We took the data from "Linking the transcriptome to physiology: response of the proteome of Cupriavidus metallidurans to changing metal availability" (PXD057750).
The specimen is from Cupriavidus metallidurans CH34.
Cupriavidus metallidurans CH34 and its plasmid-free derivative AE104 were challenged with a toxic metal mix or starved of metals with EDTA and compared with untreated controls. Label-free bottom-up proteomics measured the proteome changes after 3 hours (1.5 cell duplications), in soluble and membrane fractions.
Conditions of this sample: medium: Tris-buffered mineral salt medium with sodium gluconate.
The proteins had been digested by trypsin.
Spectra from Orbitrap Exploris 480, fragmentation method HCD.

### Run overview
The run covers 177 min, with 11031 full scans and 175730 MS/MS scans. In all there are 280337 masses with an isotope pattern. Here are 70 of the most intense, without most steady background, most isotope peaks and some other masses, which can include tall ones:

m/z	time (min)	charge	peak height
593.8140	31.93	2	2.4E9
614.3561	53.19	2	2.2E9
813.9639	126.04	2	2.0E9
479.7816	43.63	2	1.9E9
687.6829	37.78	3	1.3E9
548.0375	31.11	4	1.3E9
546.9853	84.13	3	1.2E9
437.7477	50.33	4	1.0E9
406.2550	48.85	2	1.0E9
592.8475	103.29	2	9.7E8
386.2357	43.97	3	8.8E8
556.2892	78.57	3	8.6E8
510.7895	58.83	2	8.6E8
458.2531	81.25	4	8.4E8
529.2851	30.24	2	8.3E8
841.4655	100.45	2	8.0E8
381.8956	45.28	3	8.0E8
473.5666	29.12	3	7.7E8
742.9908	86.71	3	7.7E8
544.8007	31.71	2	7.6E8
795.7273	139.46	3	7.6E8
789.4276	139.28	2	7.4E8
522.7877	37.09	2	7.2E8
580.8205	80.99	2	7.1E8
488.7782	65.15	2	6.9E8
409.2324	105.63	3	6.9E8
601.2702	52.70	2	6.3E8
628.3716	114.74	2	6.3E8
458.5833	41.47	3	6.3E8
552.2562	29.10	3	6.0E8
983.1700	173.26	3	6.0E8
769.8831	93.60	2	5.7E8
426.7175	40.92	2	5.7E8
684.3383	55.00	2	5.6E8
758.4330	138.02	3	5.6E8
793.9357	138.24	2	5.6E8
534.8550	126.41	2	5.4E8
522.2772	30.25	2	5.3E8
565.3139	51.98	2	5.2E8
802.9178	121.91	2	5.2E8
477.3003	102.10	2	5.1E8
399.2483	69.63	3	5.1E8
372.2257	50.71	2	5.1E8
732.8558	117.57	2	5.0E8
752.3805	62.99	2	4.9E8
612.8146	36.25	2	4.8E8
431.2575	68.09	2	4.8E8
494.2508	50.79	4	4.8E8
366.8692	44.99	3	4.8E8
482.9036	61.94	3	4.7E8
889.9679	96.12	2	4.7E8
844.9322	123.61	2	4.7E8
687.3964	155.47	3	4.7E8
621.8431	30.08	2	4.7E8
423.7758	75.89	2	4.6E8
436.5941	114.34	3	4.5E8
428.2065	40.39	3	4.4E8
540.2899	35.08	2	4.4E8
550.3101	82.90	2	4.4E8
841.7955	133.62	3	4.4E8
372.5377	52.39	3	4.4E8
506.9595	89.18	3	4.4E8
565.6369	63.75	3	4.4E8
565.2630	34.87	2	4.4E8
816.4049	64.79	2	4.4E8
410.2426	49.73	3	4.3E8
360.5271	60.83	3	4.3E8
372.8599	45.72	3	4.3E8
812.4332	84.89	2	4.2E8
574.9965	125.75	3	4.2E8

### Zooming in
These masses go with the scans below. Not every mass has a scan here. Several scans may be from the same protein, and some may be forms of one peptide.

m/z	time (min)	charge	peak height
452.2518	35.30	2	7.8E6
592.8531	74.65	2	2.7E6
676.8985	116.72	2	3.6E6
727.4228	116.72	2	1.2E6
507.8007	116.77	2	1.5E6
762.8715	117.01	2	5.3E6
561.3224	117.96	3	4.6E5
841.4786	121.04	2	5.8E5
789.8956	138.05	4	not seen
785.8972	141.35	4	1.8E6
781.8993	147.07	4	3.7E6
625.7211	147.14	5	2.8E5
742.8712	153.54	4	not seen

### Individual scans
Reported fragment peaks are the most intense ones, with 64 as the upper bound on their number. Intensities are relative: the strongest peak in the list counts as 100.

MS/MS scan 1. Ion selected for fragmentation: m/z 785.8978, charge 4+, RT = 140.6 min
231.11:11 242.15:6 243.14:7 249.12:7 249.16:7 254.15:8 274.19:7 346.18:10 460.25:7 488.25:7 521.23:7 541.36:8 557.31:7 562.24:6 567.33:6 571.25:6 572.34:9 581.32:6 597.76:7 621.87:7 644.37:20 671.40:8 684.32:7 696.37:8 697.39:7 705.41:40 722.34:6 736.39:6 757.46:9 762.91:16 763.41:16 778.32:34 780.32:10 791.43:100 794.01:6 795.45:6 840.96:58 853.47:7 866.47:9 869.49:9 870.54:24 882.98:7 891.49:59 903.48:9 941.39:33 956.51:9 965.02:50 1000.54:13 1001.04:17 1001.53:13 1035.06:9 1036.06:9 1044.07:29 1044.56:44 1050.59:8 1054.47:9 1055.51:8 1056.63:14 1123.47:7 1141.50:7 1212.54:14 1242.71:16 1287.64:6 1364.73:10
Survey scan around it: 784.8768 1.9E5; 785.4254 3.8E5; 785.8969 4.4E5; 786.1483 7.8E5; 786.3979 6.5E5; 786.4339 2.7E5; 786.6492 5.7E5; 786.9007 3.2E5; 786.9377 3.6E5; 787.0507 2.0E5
Potential peptides:
  KMQM[Oxidation]GGEYLSAFTVGDQLLWGAAEPLRR (prob. 45%)
  KM[Oxidation]QMGGEYLSAFTVGDQLLWGAAEPLRR (prob. 40%)
From: Aspartate-semialdehyde dehydrogenase (asd, Q1LKH8)
Annotated peaks, assuming the first:
int(FT-H2O): 231.11
int(QL): 242.15
int(FT): 249.12
y(4): 541.36
b(10)-H2O++: 562.24
b(10)++: 571.25
b(11)-H2O++: 597.76
y(19)+++: 696.37
y(12)++: 705.41
y(13)++: 762.91
y(13)++ isotope: 763.41
b(7): 778.32
y(14)++: 791.43
y(7)-NH3: 795.45
y(15)++: 840.96
y(8): 869.49
y(16)-NH3++: 882.98
y(16)++: 891.49
b(8): 941.39
y(17)-NH3++: 956.51
y(17)++: 965.02
y(18)++: 1000.54
y(18)++ isotope: 1001.04
y(19)-H2O++: 1035.06
b(9): 1054.47
b(10): 1141.50
b(11): 1212.54

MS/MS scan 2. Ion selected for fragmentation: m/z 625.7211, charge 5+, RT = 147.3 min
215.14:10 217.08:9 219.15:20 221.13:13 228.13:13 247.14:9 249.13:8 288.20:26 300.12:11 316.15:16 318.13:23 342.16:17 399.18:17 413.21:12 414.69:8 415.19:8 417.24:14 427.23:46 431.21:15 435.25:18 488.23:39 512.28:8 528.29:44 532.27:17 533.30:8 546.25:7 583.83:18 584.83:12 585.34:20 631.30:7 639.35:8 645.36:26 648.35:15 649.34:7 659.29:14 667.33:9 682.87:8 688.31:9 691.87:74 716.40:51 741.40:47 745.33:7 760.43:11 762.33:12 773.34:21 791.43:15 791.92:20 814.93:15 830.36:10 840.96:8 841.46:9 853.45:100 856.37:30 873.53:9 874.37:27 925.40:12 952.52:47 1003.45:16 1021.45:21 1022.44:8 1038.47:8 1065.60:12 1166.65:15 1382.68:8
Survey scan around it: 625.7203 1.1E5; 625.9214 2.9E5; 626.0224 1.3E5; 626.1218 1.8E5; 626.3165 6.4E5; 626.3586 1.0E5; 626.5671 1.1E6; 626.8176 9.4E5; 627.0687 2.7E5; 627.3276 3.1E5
Potential peptides:
  KMQMGGEYLSAFTVGDQLLWGAAEPLRR (prob. 90%)
From: Aspartate-semialdehyde dehydrogenase (asd, Q1LKH8)
Annotated peaks:
y(8)++: 435.25
y(9)++: 528.29
y(10)++: 584.83
b(7): 762.33
y(14)++: 791.43
y(15)++: 840.96
b(8): 925.40
b(9)-NH3: 1021.45
b(9): 1038.47
Looks chimeric with: GHFGPYGGTFVSETLVHALDELR (4+, m/z 626.32): y(2) 288.20, b(3) 342.16, b(4) 399.18, y(3) 417.24, y(4) 532.27, y(5) 645.36, b(6) 659.29, b(8) 773.34, y(7) 853.45, y(8) 952.52, y(9) 1065.60, y(10) 1166.65

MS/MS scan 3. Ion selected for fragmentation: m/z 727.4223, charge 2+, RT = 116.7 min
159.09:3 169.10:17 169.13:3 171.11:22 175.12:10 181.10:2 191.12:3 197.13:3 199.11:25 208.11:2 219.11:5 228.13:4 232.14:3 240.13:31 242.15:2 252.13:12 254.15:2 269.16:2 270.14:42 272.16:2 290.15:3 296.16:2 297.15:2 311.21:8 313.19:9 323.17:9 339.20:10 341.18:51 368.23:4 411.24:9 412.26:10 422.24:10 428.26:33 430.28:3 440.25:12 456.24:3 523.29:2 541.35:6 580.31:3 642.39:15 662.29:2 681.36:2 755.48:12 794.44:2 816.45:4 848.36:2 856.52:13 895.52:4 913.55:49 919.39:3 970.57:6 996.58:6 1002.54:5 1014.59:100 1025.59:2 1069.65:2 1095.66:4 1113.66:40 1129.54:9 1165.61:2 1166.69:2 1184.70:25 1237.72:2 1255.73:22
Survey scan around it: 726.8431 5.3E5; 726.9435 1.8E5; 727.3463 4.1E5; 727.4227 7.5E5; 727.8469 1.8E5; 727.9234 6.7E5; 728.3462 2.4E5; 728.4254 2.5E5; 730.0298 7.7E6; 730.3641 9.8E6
Potential peptides:
  TPAAVTGTLTIPVGR (prob. 99%)
From: Aspartate-semialdehyde dehydrogenase (asd, Q1LKH8)
Annotated peaks:
int(PA): 169.10
int(PV-CO): 169.13
a(2): 171.11
y(1): 175.12
b(2)-H2O: 181.10
int(PV): 197.13
b(2): 199.11
y(2): 232.14
int(PAA): 240.13
a(3): 242.15
b(3)-H2O: 252.13
int(PVG): 254.15
b(3): 270.14
int(AVT): 272.16
a(4): 313.19
b(4)-H2O: 323.17
int(PAAV): 339.20
b(4): 341.18
y(4)-NH3: 411.24
a(5): 412.26
b(5)-H2O: 422.24
y(4): 428.26
b(5): 440.25
b(6)-H2O: 523.29
b(7)-H2O: 580.31
y(6): 642.39
b(8)-H2O: 681.36
y(7): 755.48
b(9)-H2O: 794.44
y(8): 856.52
y(9): 913.55
y(10)-H2O: 996.58
y(10): 1014.59
y(11)-H2O: 1095.66
y(11): 1113.66
y(12)-H2O: 1166.69
y(12): 1184.70
y(13)-H2O: 1237.72
y(13): 1255.73

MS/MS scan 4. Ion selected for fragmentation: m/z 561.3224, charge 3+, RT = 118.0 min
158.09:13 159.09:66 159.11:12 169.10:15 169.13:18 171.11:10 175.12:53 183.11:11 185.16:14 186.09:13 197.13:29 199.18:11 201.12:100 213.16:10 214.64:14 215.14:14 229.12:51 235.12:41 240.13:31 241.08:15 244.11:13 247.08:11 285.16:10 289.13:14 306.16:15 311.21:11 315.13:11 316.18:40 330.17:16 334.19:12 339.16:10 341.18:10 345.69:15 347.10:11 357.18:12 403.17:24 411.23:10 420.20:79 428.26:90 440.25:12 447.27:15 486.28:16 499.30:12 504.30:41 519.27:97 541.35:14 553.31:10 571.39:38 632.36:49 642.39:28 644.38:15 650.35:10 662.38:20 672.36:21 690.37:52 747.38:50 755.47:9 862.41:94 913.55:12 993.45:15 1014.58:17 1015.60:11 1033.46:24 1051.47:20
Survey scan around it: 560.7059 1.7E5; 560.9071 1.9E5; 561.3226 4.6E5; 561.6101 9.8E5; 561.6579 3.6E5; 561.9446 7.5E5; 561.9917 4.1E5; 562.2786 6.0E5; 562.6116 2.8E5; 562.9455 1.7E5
Against scan 3, this peptide measures about 228.12 Da heavier. Recurring here: that scan's y(1), y(4), y(6), y(7), y(9) and y(10).
Potential peptides:
  DLTPAAVTGTLTIPVGR (prob. 99%)
From: Aspartate-semialdehyde dehydrogenase (asd, Q1LKH8)
Annotated peaks:
y(1)-NH3: 158.09
y(1): 175.12
a(2): 201.12
y(4)++: 214.64
b(2): 229.12
int(PAA): 240.13
b(3): 330.17
int(TPAA): 341.18
y(4)-NH3: 411.23
y(4): 428.26
int(PAAVT): 440.25
y(5): 541.35
y(6): 642.39
b(7)-H2O: 650.35
y(7): 755.47
y(9): 913.55
y(10): 1014.58
Looks chimeric with: HPVIGWMDDLVNMR (3+, m/z 561.61): b(2) 235.12, y(2) 306.16, b(3) 334.19, y(3) 420.20, b(4) 447.27, b(5) 504.30, y(4) 519.27, y(5) 632.36, b(6) 690.37, y(6) 747.38, y(7) 862.41, y(8) 993.45, b(9) 1051.47

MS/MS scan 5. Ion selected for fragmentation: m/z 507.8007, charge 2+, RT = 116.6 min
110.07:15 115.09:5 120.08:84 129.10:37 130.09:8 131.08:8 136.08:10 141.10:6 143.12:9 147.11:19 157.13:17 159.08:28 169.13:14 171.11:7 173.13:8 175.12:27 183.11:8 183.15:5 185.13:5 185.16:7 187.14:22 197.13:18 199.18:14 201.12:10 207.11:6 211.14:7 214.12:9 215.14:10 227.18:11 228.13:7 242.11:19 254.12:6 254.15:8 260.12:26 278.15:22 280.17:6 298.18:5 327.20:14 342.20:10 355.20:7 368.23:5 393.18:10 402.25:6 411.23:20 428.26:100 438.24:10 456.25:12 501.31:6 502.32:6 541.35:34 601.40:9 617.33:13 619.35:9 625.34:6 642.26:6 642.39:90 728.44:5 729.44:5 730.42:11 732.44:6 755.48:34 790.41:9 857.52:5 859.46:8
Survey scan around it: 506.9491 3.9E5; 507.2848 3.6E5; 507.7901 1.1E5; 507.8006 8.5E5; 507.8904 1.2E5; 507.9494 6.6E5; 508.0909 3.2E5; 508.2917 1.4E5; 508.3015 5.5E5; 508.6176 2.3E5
Against scan 3, the neutral mass is about 439.24 Da lighter. Shared peaks include scan 3's y(1), y(4), y(6) and y(7).
Potential peptides:
  TGTLTIPVGR (prob. 99%)
From: Aspartate-semialdehyde dehydrogenase (asd, Q1LKH8)
Annotated peaks:
a(2): 131.08
b(2): 159.08
int(PV-CO): 169.13
y(1): 175.12
int(IP-CO): 183.15
int(TL-CO): 187.14
int(PV): 197.13
int(IP): 211.14
int(TL): 215.14
b(3)-H2O: 242.11
int(PVG): 254.15
b(3): 260.12
b(4)-H2O: 355.20
y(4)-NH3: 411.23
y(4): 428.26
b(5)-H2O: 456.25
y(5): 541.35
y(6): 642.39
y(7): 755.48

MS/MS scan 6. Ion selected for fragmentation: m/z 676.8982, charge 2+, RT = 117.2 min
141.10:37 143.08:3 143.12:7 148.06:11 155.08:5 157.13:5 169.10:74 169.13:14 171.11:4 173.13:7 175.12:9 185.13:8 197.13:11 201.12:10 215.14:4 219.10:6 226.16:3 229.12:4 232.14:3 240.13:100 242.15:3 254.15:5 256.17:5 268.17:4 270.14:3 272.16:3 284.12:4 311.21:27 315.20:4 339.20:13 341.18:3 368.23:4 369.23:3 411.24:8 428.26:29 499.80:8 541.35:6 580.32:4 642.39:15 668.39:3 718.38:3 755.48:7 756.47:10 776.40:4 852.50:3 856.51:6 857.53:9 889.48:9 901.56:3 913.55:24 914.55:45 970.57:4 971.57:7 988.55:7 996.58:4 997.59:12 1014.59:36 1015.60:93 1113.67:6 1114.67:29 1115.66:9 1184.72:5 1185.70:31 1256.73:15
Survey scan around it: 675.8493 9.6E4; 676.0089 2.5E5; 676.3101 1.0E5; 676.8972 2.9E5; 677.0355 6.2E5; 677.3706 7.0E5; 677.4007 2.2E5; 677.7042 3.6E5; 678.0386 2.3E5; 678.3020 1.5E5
Against scan 3, this peptide measures about 101.05 Da lighter. The two peak together, so the shorter may have broken off the longer in the ion source. The peaks in common include that scan's y(1), y(2), y(4), y(6), y(7), y(9), y(10) and y(11). Shifted by that mass: that scan's b(3) to 169.10 (b(2) here), b(4) to 240.13 (b(3) here), b(5) to 339.20 (b(4) here).
Potential peptides:
  PAAVTGTLTIPVGR (prob. 99%)
From: Aspartate-semialdehyde dehydrogenase (asd, Q1LKH8)
Annotated peaks:
a(2): 141.10
int(AA): 143.08
int(AV-CO): 143.12
b(2): 169.10
int(PV-CO): 169.13
int(AV): 171.11
int(VT-CO): 173.13
y(1): 175.12
int(PV): 197.13
int(VT): 201.12
int(TL): 215.14
y(2): 232.14
b(3): 240.13
int(PVG): 254.15
int(AVT): 272.16
a(4): 311.21
b(4): 339.20
y(4)-NH3: 411.24
y(4): 428.26
y(5): 541.35
y(6): 642.39
y(7): 755.48
y(9): 913.55
y(10)-H2O: 996.58
y(10): 1014.59
y(11): 1113.67

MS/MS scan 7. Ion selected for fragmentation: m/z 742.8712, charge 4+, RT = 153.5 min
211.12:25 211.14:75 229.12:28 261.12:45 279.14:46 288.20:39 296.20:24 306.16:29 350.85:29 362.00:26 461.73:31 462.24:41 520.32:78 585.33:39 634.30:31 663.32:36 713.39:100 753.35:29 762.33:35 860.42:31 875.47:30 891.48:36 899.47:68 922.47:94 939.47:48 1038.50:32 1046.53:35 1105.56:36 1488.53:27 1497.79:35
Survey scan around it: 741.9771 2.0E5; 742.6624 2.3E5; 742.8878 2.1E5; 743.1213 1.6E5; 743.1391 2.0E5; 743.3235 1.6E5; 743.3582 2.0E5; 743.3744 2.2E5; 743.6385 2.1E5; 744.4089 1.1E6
Potential peptides:
  KMQMGGEYLSAFTVGDQLLWGAAEPLR (prob. 60%)
From: Aspartate-semialdehyde dehydrogenase (asd, Q1LKH8), if the peptide is right
Annotated peaks:
y(2): 288.20
y(5): 585.33
y(7): 713.39
b(7): 762.33
y(8): 899.47
y(17)++: 922.47

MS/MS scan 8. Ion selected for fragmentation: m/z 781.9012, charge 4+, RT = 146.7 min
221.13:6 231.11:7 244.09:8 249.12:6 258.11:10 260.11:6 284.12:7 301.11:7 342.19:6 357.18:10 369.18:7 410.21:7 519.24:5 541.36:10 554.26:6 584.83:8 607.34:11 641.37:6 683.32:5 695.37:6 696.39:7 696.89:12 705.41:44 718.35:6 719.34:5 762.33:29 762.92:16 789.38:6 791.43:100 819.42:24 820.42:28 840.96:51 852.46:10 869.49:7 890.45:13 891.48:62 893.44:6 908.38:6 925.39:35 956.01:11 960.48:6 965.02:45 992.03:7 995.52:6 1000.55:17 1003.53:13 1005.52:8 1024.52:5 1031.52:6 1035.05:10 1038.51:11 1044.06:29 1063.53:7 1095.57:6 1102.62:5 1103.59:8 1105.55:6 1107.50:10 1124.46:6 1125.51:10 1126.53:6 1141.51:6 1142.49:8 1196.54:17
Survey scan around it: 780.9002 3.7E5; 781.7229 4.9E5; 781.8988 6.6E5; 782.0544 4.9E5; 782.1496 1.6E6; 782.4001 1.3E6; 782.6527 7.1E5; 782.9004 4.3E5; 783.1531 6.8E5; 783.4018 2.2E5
The same neutral mass as scan 2, at another charge. Shared peaks include that scan's b(7), b(8), y(10)++, y(14)++ and y(15)++.
Potential peptides:
  KMQMGGEYLSAFTVGDQLLWGAAEPLRR (prob. 99%)
From: Aspartate-semialdehyde dehydrogenase (asd, Q1LKH8)
Annotated peaks:
int(FT-CO): 221.13
int(FT-H2O): 231.11
int(DQ): 244.09
int(FT): 249.12
int(MQ): 260.11
int(GDQ): 301.11
int(DQL): 357.18
int(AAEP): 369.18
b(4): 519.24
y(4): 541.36
b(10)-H2O++: 554.26
y(10)++: 584.83
y(11)++: 641.37
y(12)-H2O++: 696.39
y(12)-NH3++: 696.89
y(12)++: 705.41
b(7): 762.33
y(13)++: 762.92
y(14)++: 791.43
y(15)++: 840.96
y(8)-NH3: 852.46
y(8): 869.49
y(16)++: 891.48
b(8): 925.39
y(17)-H2O++: 956.01
y(17)++: 965.02
y(18)-NH3++: 992.03
y(18)++: 1000.55
y(19)-H2O++: 1035.05
y(19)++: 1044.06
b(10)-H2O: 1107.50
b(10): 1125.51
b(11): 1196.54
Looks chimeric with: SVADQYAADGYVVLAPDVFWR (3+, m/z 781.39): y(4) 607.34, y(6) 819.42, y(7) 890.45, y(8) 1003.53

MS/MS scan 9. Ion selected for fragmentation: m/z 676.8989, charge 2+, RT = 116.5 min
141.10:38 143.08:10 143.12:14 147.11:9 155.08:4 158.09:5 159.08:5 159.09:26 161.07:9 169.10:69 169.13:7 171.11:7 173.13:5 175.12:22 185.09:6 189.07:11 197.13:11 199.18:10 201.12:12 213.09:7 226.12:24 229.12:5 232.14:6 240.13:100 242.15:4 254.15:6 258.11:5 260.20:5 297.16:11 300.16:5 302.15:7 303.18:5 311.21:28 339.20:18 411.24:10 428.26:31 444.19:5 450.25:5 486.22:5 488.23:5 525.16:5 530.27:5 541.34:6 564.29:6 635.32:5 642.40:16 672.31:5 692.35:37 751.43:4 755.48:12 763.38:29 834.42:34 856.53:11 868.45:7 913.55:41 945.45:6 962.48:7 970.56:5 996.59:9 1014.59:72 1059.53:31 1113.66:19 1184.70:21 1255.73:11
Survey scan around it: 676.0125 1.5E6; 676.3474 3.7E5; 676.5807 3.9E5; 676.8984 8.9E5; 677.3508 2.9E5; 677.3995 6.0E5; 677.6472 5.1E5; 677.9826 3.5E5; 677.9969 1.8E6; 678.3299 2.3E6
Same precursor as scan 6. Shared peaks include that scan's y(2), y(4), y(5), y(6), y(7), y(9), y(10) and y(11).
Potential peptides:
  PAAVTGTLTIPVGR (prob. 99%)
From: Aspartate-semialdehyde dehydrogenase (asd, Q1LKH8)
Annotated peaks:
a(2): 141.10
int(AA): 143.08
int(AV-CO): 143.12
y(1)-NH3: 158.09
int(TG): 159.08
b(2): 169.10
int(PV-CO): 169.13
int(AV): 171.11
int(VT-CO): 173.13
y(1): 175.12
int(PV): 197.13
int(VT): 201.12
y(2): 232.14
b(3): 240.13
int(AAV): 242.15
int(PVG): 254.15
a(4): 311.21
b(4): 339.20
y(4)-NH3: 411.24
y(4): 428.26
y(5): 541.34
y(6): 642.40
y(7): 755.48
y(8): 856.53
y(9): 913.55
y(10)-H2O: 996.59
y(10): 1014.59
y(11): 1113.66
y(12): 1184.70
y(13): 1255.73

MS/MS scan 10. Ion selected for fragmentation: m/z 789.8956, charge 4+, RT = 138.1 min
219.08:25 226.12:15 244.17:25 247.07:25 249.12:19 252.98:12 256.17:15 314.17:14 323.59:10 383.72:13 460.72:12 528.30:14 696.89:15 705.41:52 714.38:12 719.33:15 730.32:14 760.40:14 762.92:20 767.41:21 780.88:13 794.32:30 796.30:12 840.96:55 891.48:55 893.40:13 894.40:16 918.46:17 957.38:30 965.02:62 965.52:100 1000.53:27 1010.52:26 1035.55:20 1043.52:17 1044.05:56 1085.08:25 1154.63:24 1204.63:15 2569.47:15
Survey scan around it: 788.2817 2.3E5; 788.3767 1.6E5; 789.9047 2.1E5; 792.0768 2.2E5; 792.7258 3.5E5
Against scan 8, the neutral mass is about 31.98 Da heavier. The peaks in common include that scan's y(12)++, y(13)++, y(15)++, y(16)++, y(17)++, y(18)++ and y(19)++. Moved by the same mass: that scan's b(7) to 794.32, b(8) to 957.38.
Potential peptides:
  KM[Oxidation]QM[Oxidation]GGEYLSAFTVGDQLLWGAAEPLRR (prob. 90%)
From: Aspartate-semialdehyde dehydrogenase (asd, Q1LKH8)
Annotated peaks:
int(FT): 249.12
y(9)++: 528.30
y(12)-NH3++: 696.89
y(12)++: 705.41
b(13)-NH3++: 730.32
y(13)++: 762.92
b(7): 794.32
y(15)++: 840.96
y(16)++: 891.48
y(25)+++: 918.46
b(8): 957.38
y(17)++: 965.02
y(17)++ isotope: 965.52
y(18)++: 1000.53
y(19)-NH3++: 1035.55
y(19)++: 1044.05

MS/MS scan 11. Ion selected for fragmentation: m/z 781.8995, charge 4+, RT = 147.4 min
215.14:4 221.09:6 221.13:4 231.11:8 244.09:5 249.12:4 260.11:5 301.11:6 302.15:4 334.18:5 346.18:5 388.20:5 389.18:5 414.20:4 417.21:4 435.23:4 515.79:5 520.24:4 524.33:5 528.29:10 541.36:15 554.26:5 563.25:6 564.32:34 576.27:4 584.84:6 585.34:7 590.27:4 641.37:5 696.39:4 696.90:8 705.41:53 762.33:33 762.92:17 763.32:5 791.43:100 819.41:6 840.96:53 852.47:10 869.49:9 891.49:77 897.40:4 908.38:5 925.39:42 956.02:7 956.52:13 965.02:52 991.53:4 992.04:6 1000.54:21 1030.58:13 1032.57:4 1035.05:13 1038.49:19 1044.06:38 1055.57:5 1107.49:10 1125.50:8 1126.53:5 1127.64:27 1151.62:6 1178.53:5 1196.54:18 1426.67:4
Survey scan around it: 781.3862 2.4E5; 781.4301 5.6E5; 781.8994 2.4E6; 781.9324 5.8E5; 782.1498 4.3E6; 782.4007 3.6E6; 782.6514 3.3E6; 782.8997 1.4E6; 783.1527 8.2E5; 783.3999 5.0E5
Same neutral mass as scan 2, in a different charge state and at about the same time. The peaks in common include that scan's b(7), b(8), b(9), y(9)++, y(10)++, y(14)++ and y(15)++.
Potential peptides:
  KMQMGGEYLSAFTVGDQLLWGAAEPLRR (prob. 99%)
From: Aspartate-semialdehyde dehydrogenase (asd, Q1LKH8)
Annotated peaks:
int(FT-CO): 221.13
int(FT-H2O): 231.11
int(DQ): 244.09
int(FT): 249.12
int(MQ): 260.11
int(GDQ): 301.11
b(3): 388.20
int(GDQL): 414.20
y(4)-NH3: 524.33
y(9)++: 528.29
y(4): 541.36
b(10)-H2O++: 554.26
b(10)++: 563.25
b(5): 576.27
y(10)++: 584.84
y(10)++ isotope: 585.34
b(11)-NH3++: 590.27
y(11)++: 641.37
y(12)-H2O++: 696.39
y(12)-NH3++: 696.90
y(12)++: 705.41
b(7): 762.33
y(13)++: 762.92
y(14)++: 791.43
y(15)++: 840.96
y(8)-NH3: 852.47
y(8): 869.49
y(16)++: 891.49
b(8)-NH3: 908.38
b(8): 925.39
y(17)-H2O++: 956.02
y(17)-NH3++: 956.52
y(17)++: 965.02
y(18)-H2O++: 991.53
y(18)-NH3++: 992.04
y(18)++: 1000.54
y(19)-H2O++: 1035.05
b(9): 1038.49
y(19)++: 1044.06
y(9): 1055.57
b(10)-H2O: 1107.49
b(10): 1125.50
y(10)-NH3: 1151.62
b(11)-H2O: 1178.53
b(11): 1196.54

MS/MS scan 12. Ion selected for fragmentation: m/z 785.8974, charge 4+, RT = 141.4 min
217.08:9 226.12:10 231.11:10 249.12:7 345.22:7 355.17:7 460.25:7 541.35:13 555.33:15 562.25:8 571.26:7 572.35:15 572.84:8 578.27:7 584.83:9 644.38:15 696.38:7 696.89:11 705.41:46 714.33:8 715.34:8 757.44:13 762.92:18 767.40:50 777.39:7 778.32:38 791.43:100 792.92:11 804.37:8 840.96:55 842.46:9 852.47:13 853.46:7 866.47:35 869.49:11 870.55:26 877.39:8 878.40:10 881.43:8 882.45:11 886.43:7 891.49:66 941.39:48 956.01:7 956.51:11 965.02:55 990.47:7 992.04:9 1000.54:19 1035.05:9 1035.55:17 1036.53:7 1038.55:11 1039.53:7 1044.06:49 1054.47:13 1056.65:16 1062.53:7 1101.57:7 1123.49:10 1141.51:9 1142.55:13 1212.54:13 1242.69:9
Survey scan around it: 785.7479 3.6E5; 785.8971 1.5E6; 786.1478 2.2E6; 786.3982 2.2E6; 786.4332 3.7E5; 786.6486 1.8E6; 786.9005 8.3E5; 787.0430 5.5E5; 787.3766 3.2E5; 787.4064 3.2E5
Potential peptides:
  KMQM[Oxidation]GGEYLSAFTVGDQLLWGAAEPLRR (prob. 45%)
  KM[Oxidation]QMGGEYLSAFTVGDQLLWGAAEPLRR (prob. 40%)
From: Aspartate-semialdehyde dehydrogenase (asd, Q1LKH8)
Annotated peaks, assuming the first:
int(FT-H2O): 231.11
int(FT): 249.12
y(4): 541.35
b(10)-H2O++: 562.25
b(10)++: 571.26
y(10)++: 584.83
y(19)+++: 696.38
y(12)-NH3++: 696.89
y(12)++: 705.41
y(13)++: 762.92
b(7): 778.32
y(14)++: 791.43
y(15)++: 840.96
y(8)-NH3: 852.47
y(8): 869.49
b(8)-CH4SO: 877.39
y(16)++: 891.49
b(8): 941.39
y(17)-H2O++: 956.01
y(17)-NH3++: 956.51
y(17)++: 965.02
b(9)-CH4SO: 990.47
y(18)-NH3++: 992.04
y(18)++: 1000.54
y(19)-H2O++: 1035.05
y(19)-NH3++: 1035.55
y(9)-NH3: 1038.55
y(19)++: 1044.06
b(9): 1054.47
b(10)-H2O: 1123.49
b(10): 1141.51
b(11): 1212.54

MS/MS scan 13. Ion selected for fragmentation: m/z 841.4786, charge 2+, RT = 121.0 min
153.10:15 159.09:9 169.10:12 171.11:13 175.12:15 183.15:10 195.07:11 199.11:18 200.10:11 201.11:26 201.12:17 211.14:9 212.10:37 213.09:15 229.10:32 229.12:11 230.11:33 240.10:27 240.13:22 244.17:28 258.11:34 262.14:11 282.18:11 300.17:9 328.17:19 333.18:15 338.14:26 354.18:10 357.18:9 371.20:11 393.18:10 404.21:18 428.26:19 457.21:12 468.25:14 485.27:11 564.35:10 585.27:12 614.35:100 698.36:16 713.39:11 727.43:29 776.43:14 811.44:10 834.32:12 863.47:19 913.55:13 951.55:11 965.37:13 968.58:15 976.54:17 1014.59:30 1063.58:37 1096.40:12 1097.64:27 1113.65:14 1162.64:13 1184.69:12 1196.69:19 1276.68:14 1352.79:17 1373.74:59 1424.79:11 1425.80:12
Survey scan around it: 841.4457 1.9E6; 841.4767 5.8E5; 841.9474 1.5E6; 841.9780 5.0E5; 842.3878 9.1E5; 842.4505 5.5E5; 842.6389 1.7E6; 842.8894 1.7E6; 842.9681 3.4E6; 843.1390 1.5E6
Same neutral mass as scan 4, in a different charge state, but 3 min later. Shared peaks include scan 4's b(2), y(1), y(4), y(9) and y(10).
Potential peptides:
  DLTPAAVTGTLTIPVGR (prob. 90%)
From: Aspartate-semialdehyde dehydrogenase (asd, Q1LKH8)
Annotated peaks:
y(1): 175.12
a(2): 201.12
b(2): 229.12
y(4): 428.26
y(15)++: 727.43
y(9): 913.55
y(10): 1014.59
y(11): 1113.65
y(12): 1184.69
y(14): 1352.79
Looks chimeric with: QEPMVEQLLPLAADK (2+, m/z 841.45): b(2) 258.11, y(2) 262.14, y(3) 333.18, y(4) 404.21, y(6) 614.35, y(9) 968.58, y(11) 1196.69, y(13) 1424.79

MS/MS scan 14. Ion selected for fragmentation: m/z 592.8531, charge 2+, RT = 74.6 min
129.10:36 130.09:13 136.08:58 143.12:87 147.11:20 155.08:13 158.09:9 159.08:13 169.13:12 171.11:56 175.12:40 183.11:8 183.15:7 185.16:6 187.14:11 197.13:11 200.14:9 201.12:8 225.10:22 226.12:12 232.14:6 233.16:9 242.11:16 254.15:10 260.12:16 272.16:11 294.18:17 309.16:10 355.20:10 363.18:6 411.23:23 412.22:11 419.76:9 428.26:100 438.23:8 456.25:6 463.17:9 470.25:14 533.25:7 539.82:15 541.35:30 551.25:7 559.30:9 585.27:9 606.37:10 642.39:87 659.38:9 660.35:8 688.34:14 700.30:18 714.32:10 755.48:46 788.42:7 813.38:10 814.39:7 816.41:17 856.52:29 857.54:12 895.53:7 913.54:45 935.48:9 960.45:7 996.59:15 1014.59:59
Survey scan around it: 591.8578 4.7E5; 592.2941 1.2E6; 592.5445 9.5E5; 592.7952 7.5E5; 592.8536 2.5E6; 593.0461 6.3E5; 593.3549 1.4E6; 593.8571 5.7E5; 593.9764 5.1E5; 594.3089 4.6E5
Compared with scan 6, the neutral mass is about 168.09 Da lighter. Shared peaks include that scan's y(1), y(2), y(4), y(5), y(6), y(7), y(9) and y(10). Moved by the same mass: that scan's b(4) to 171.11 (b(2) here).
Potential peptides:
  AVTGTLTIPVGR (prob. 99%)
From: Aspartate-semialdehyde dehydrogenase (asd, Q1LKH8)
Annotated peaks:
a(2): 143.12
y(1)-NH3: 158.09
int(TG): 159.08
int(PV-CO): 169.13
b(2): 171.11
y(1): 175.12
int(VT-H2O): 183.11
int(PV): 197.13
int(VT): 201.12
y(2): 232.14
int(TGT-H2O): 242.11
b(3)-H2O: 254.15
int(TGT): 260.12
b(3): 272.16
y(4)-NH3: 411.23
b(5)-H2O: 412.22
y(8)-H2O++: 419.76
y(4): 428.26
y(5): 541.35
y(6): 642.39
y(7): 755.48
y(8): 856.52
y(9)-H2O: 895.53
y(9): 913.54
y(10)-H2O: 996.59
y(10): 1014.59

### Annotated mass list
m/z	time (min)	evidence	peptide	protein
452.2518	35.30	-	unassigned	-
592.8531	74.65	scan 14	AVTGTLTIPVGR	asd
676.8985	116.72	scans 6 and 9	PAAVTGTLTIPVGR	asd
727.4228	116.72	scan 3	TPAAVTGTLTIPVGR	asd
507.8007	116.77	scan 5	TGTLTIPVGR	asd
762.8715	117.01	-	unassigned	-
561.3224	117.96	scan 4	DLTPAAVTGTLTIPVGR	asd
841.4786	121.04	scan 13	DLTPAAVTGTLTIPVGR	asd
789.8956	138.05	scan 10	KM[Oxidation]QM[Oxidation]GGEYLSAFTVGDQLLWGAAEPLRR	asd
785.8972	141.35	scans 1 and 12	KMQM[Oxidation]GGEYLSAFTVGDQLLWGAAEPLRR (site uncertain)	asd
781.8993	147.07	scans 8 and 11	KMQMGGEYLSAFTVGDQLLWGAAEPLRR	asd
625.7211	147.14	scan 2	KMQMGGEYLSAFTVGDQLLWGAAEPLRR	asd
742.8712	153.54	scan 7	KMQMGGEYLSAFTVGDQLLWGAAEPLR (uncertain)	asd, if the peptide is right

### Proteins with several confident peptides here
- Scans 1, 2, 3, 4, 5, 6, 8, 9, 10, 11, 12, 13 and 14: 6 peptides of Aspartate-semialdehyde dehydrogenase (asd, Q1LKH8). These scans cover residues 324-340 and 343-370 of its 378 residues. Scan 7 may belong here too.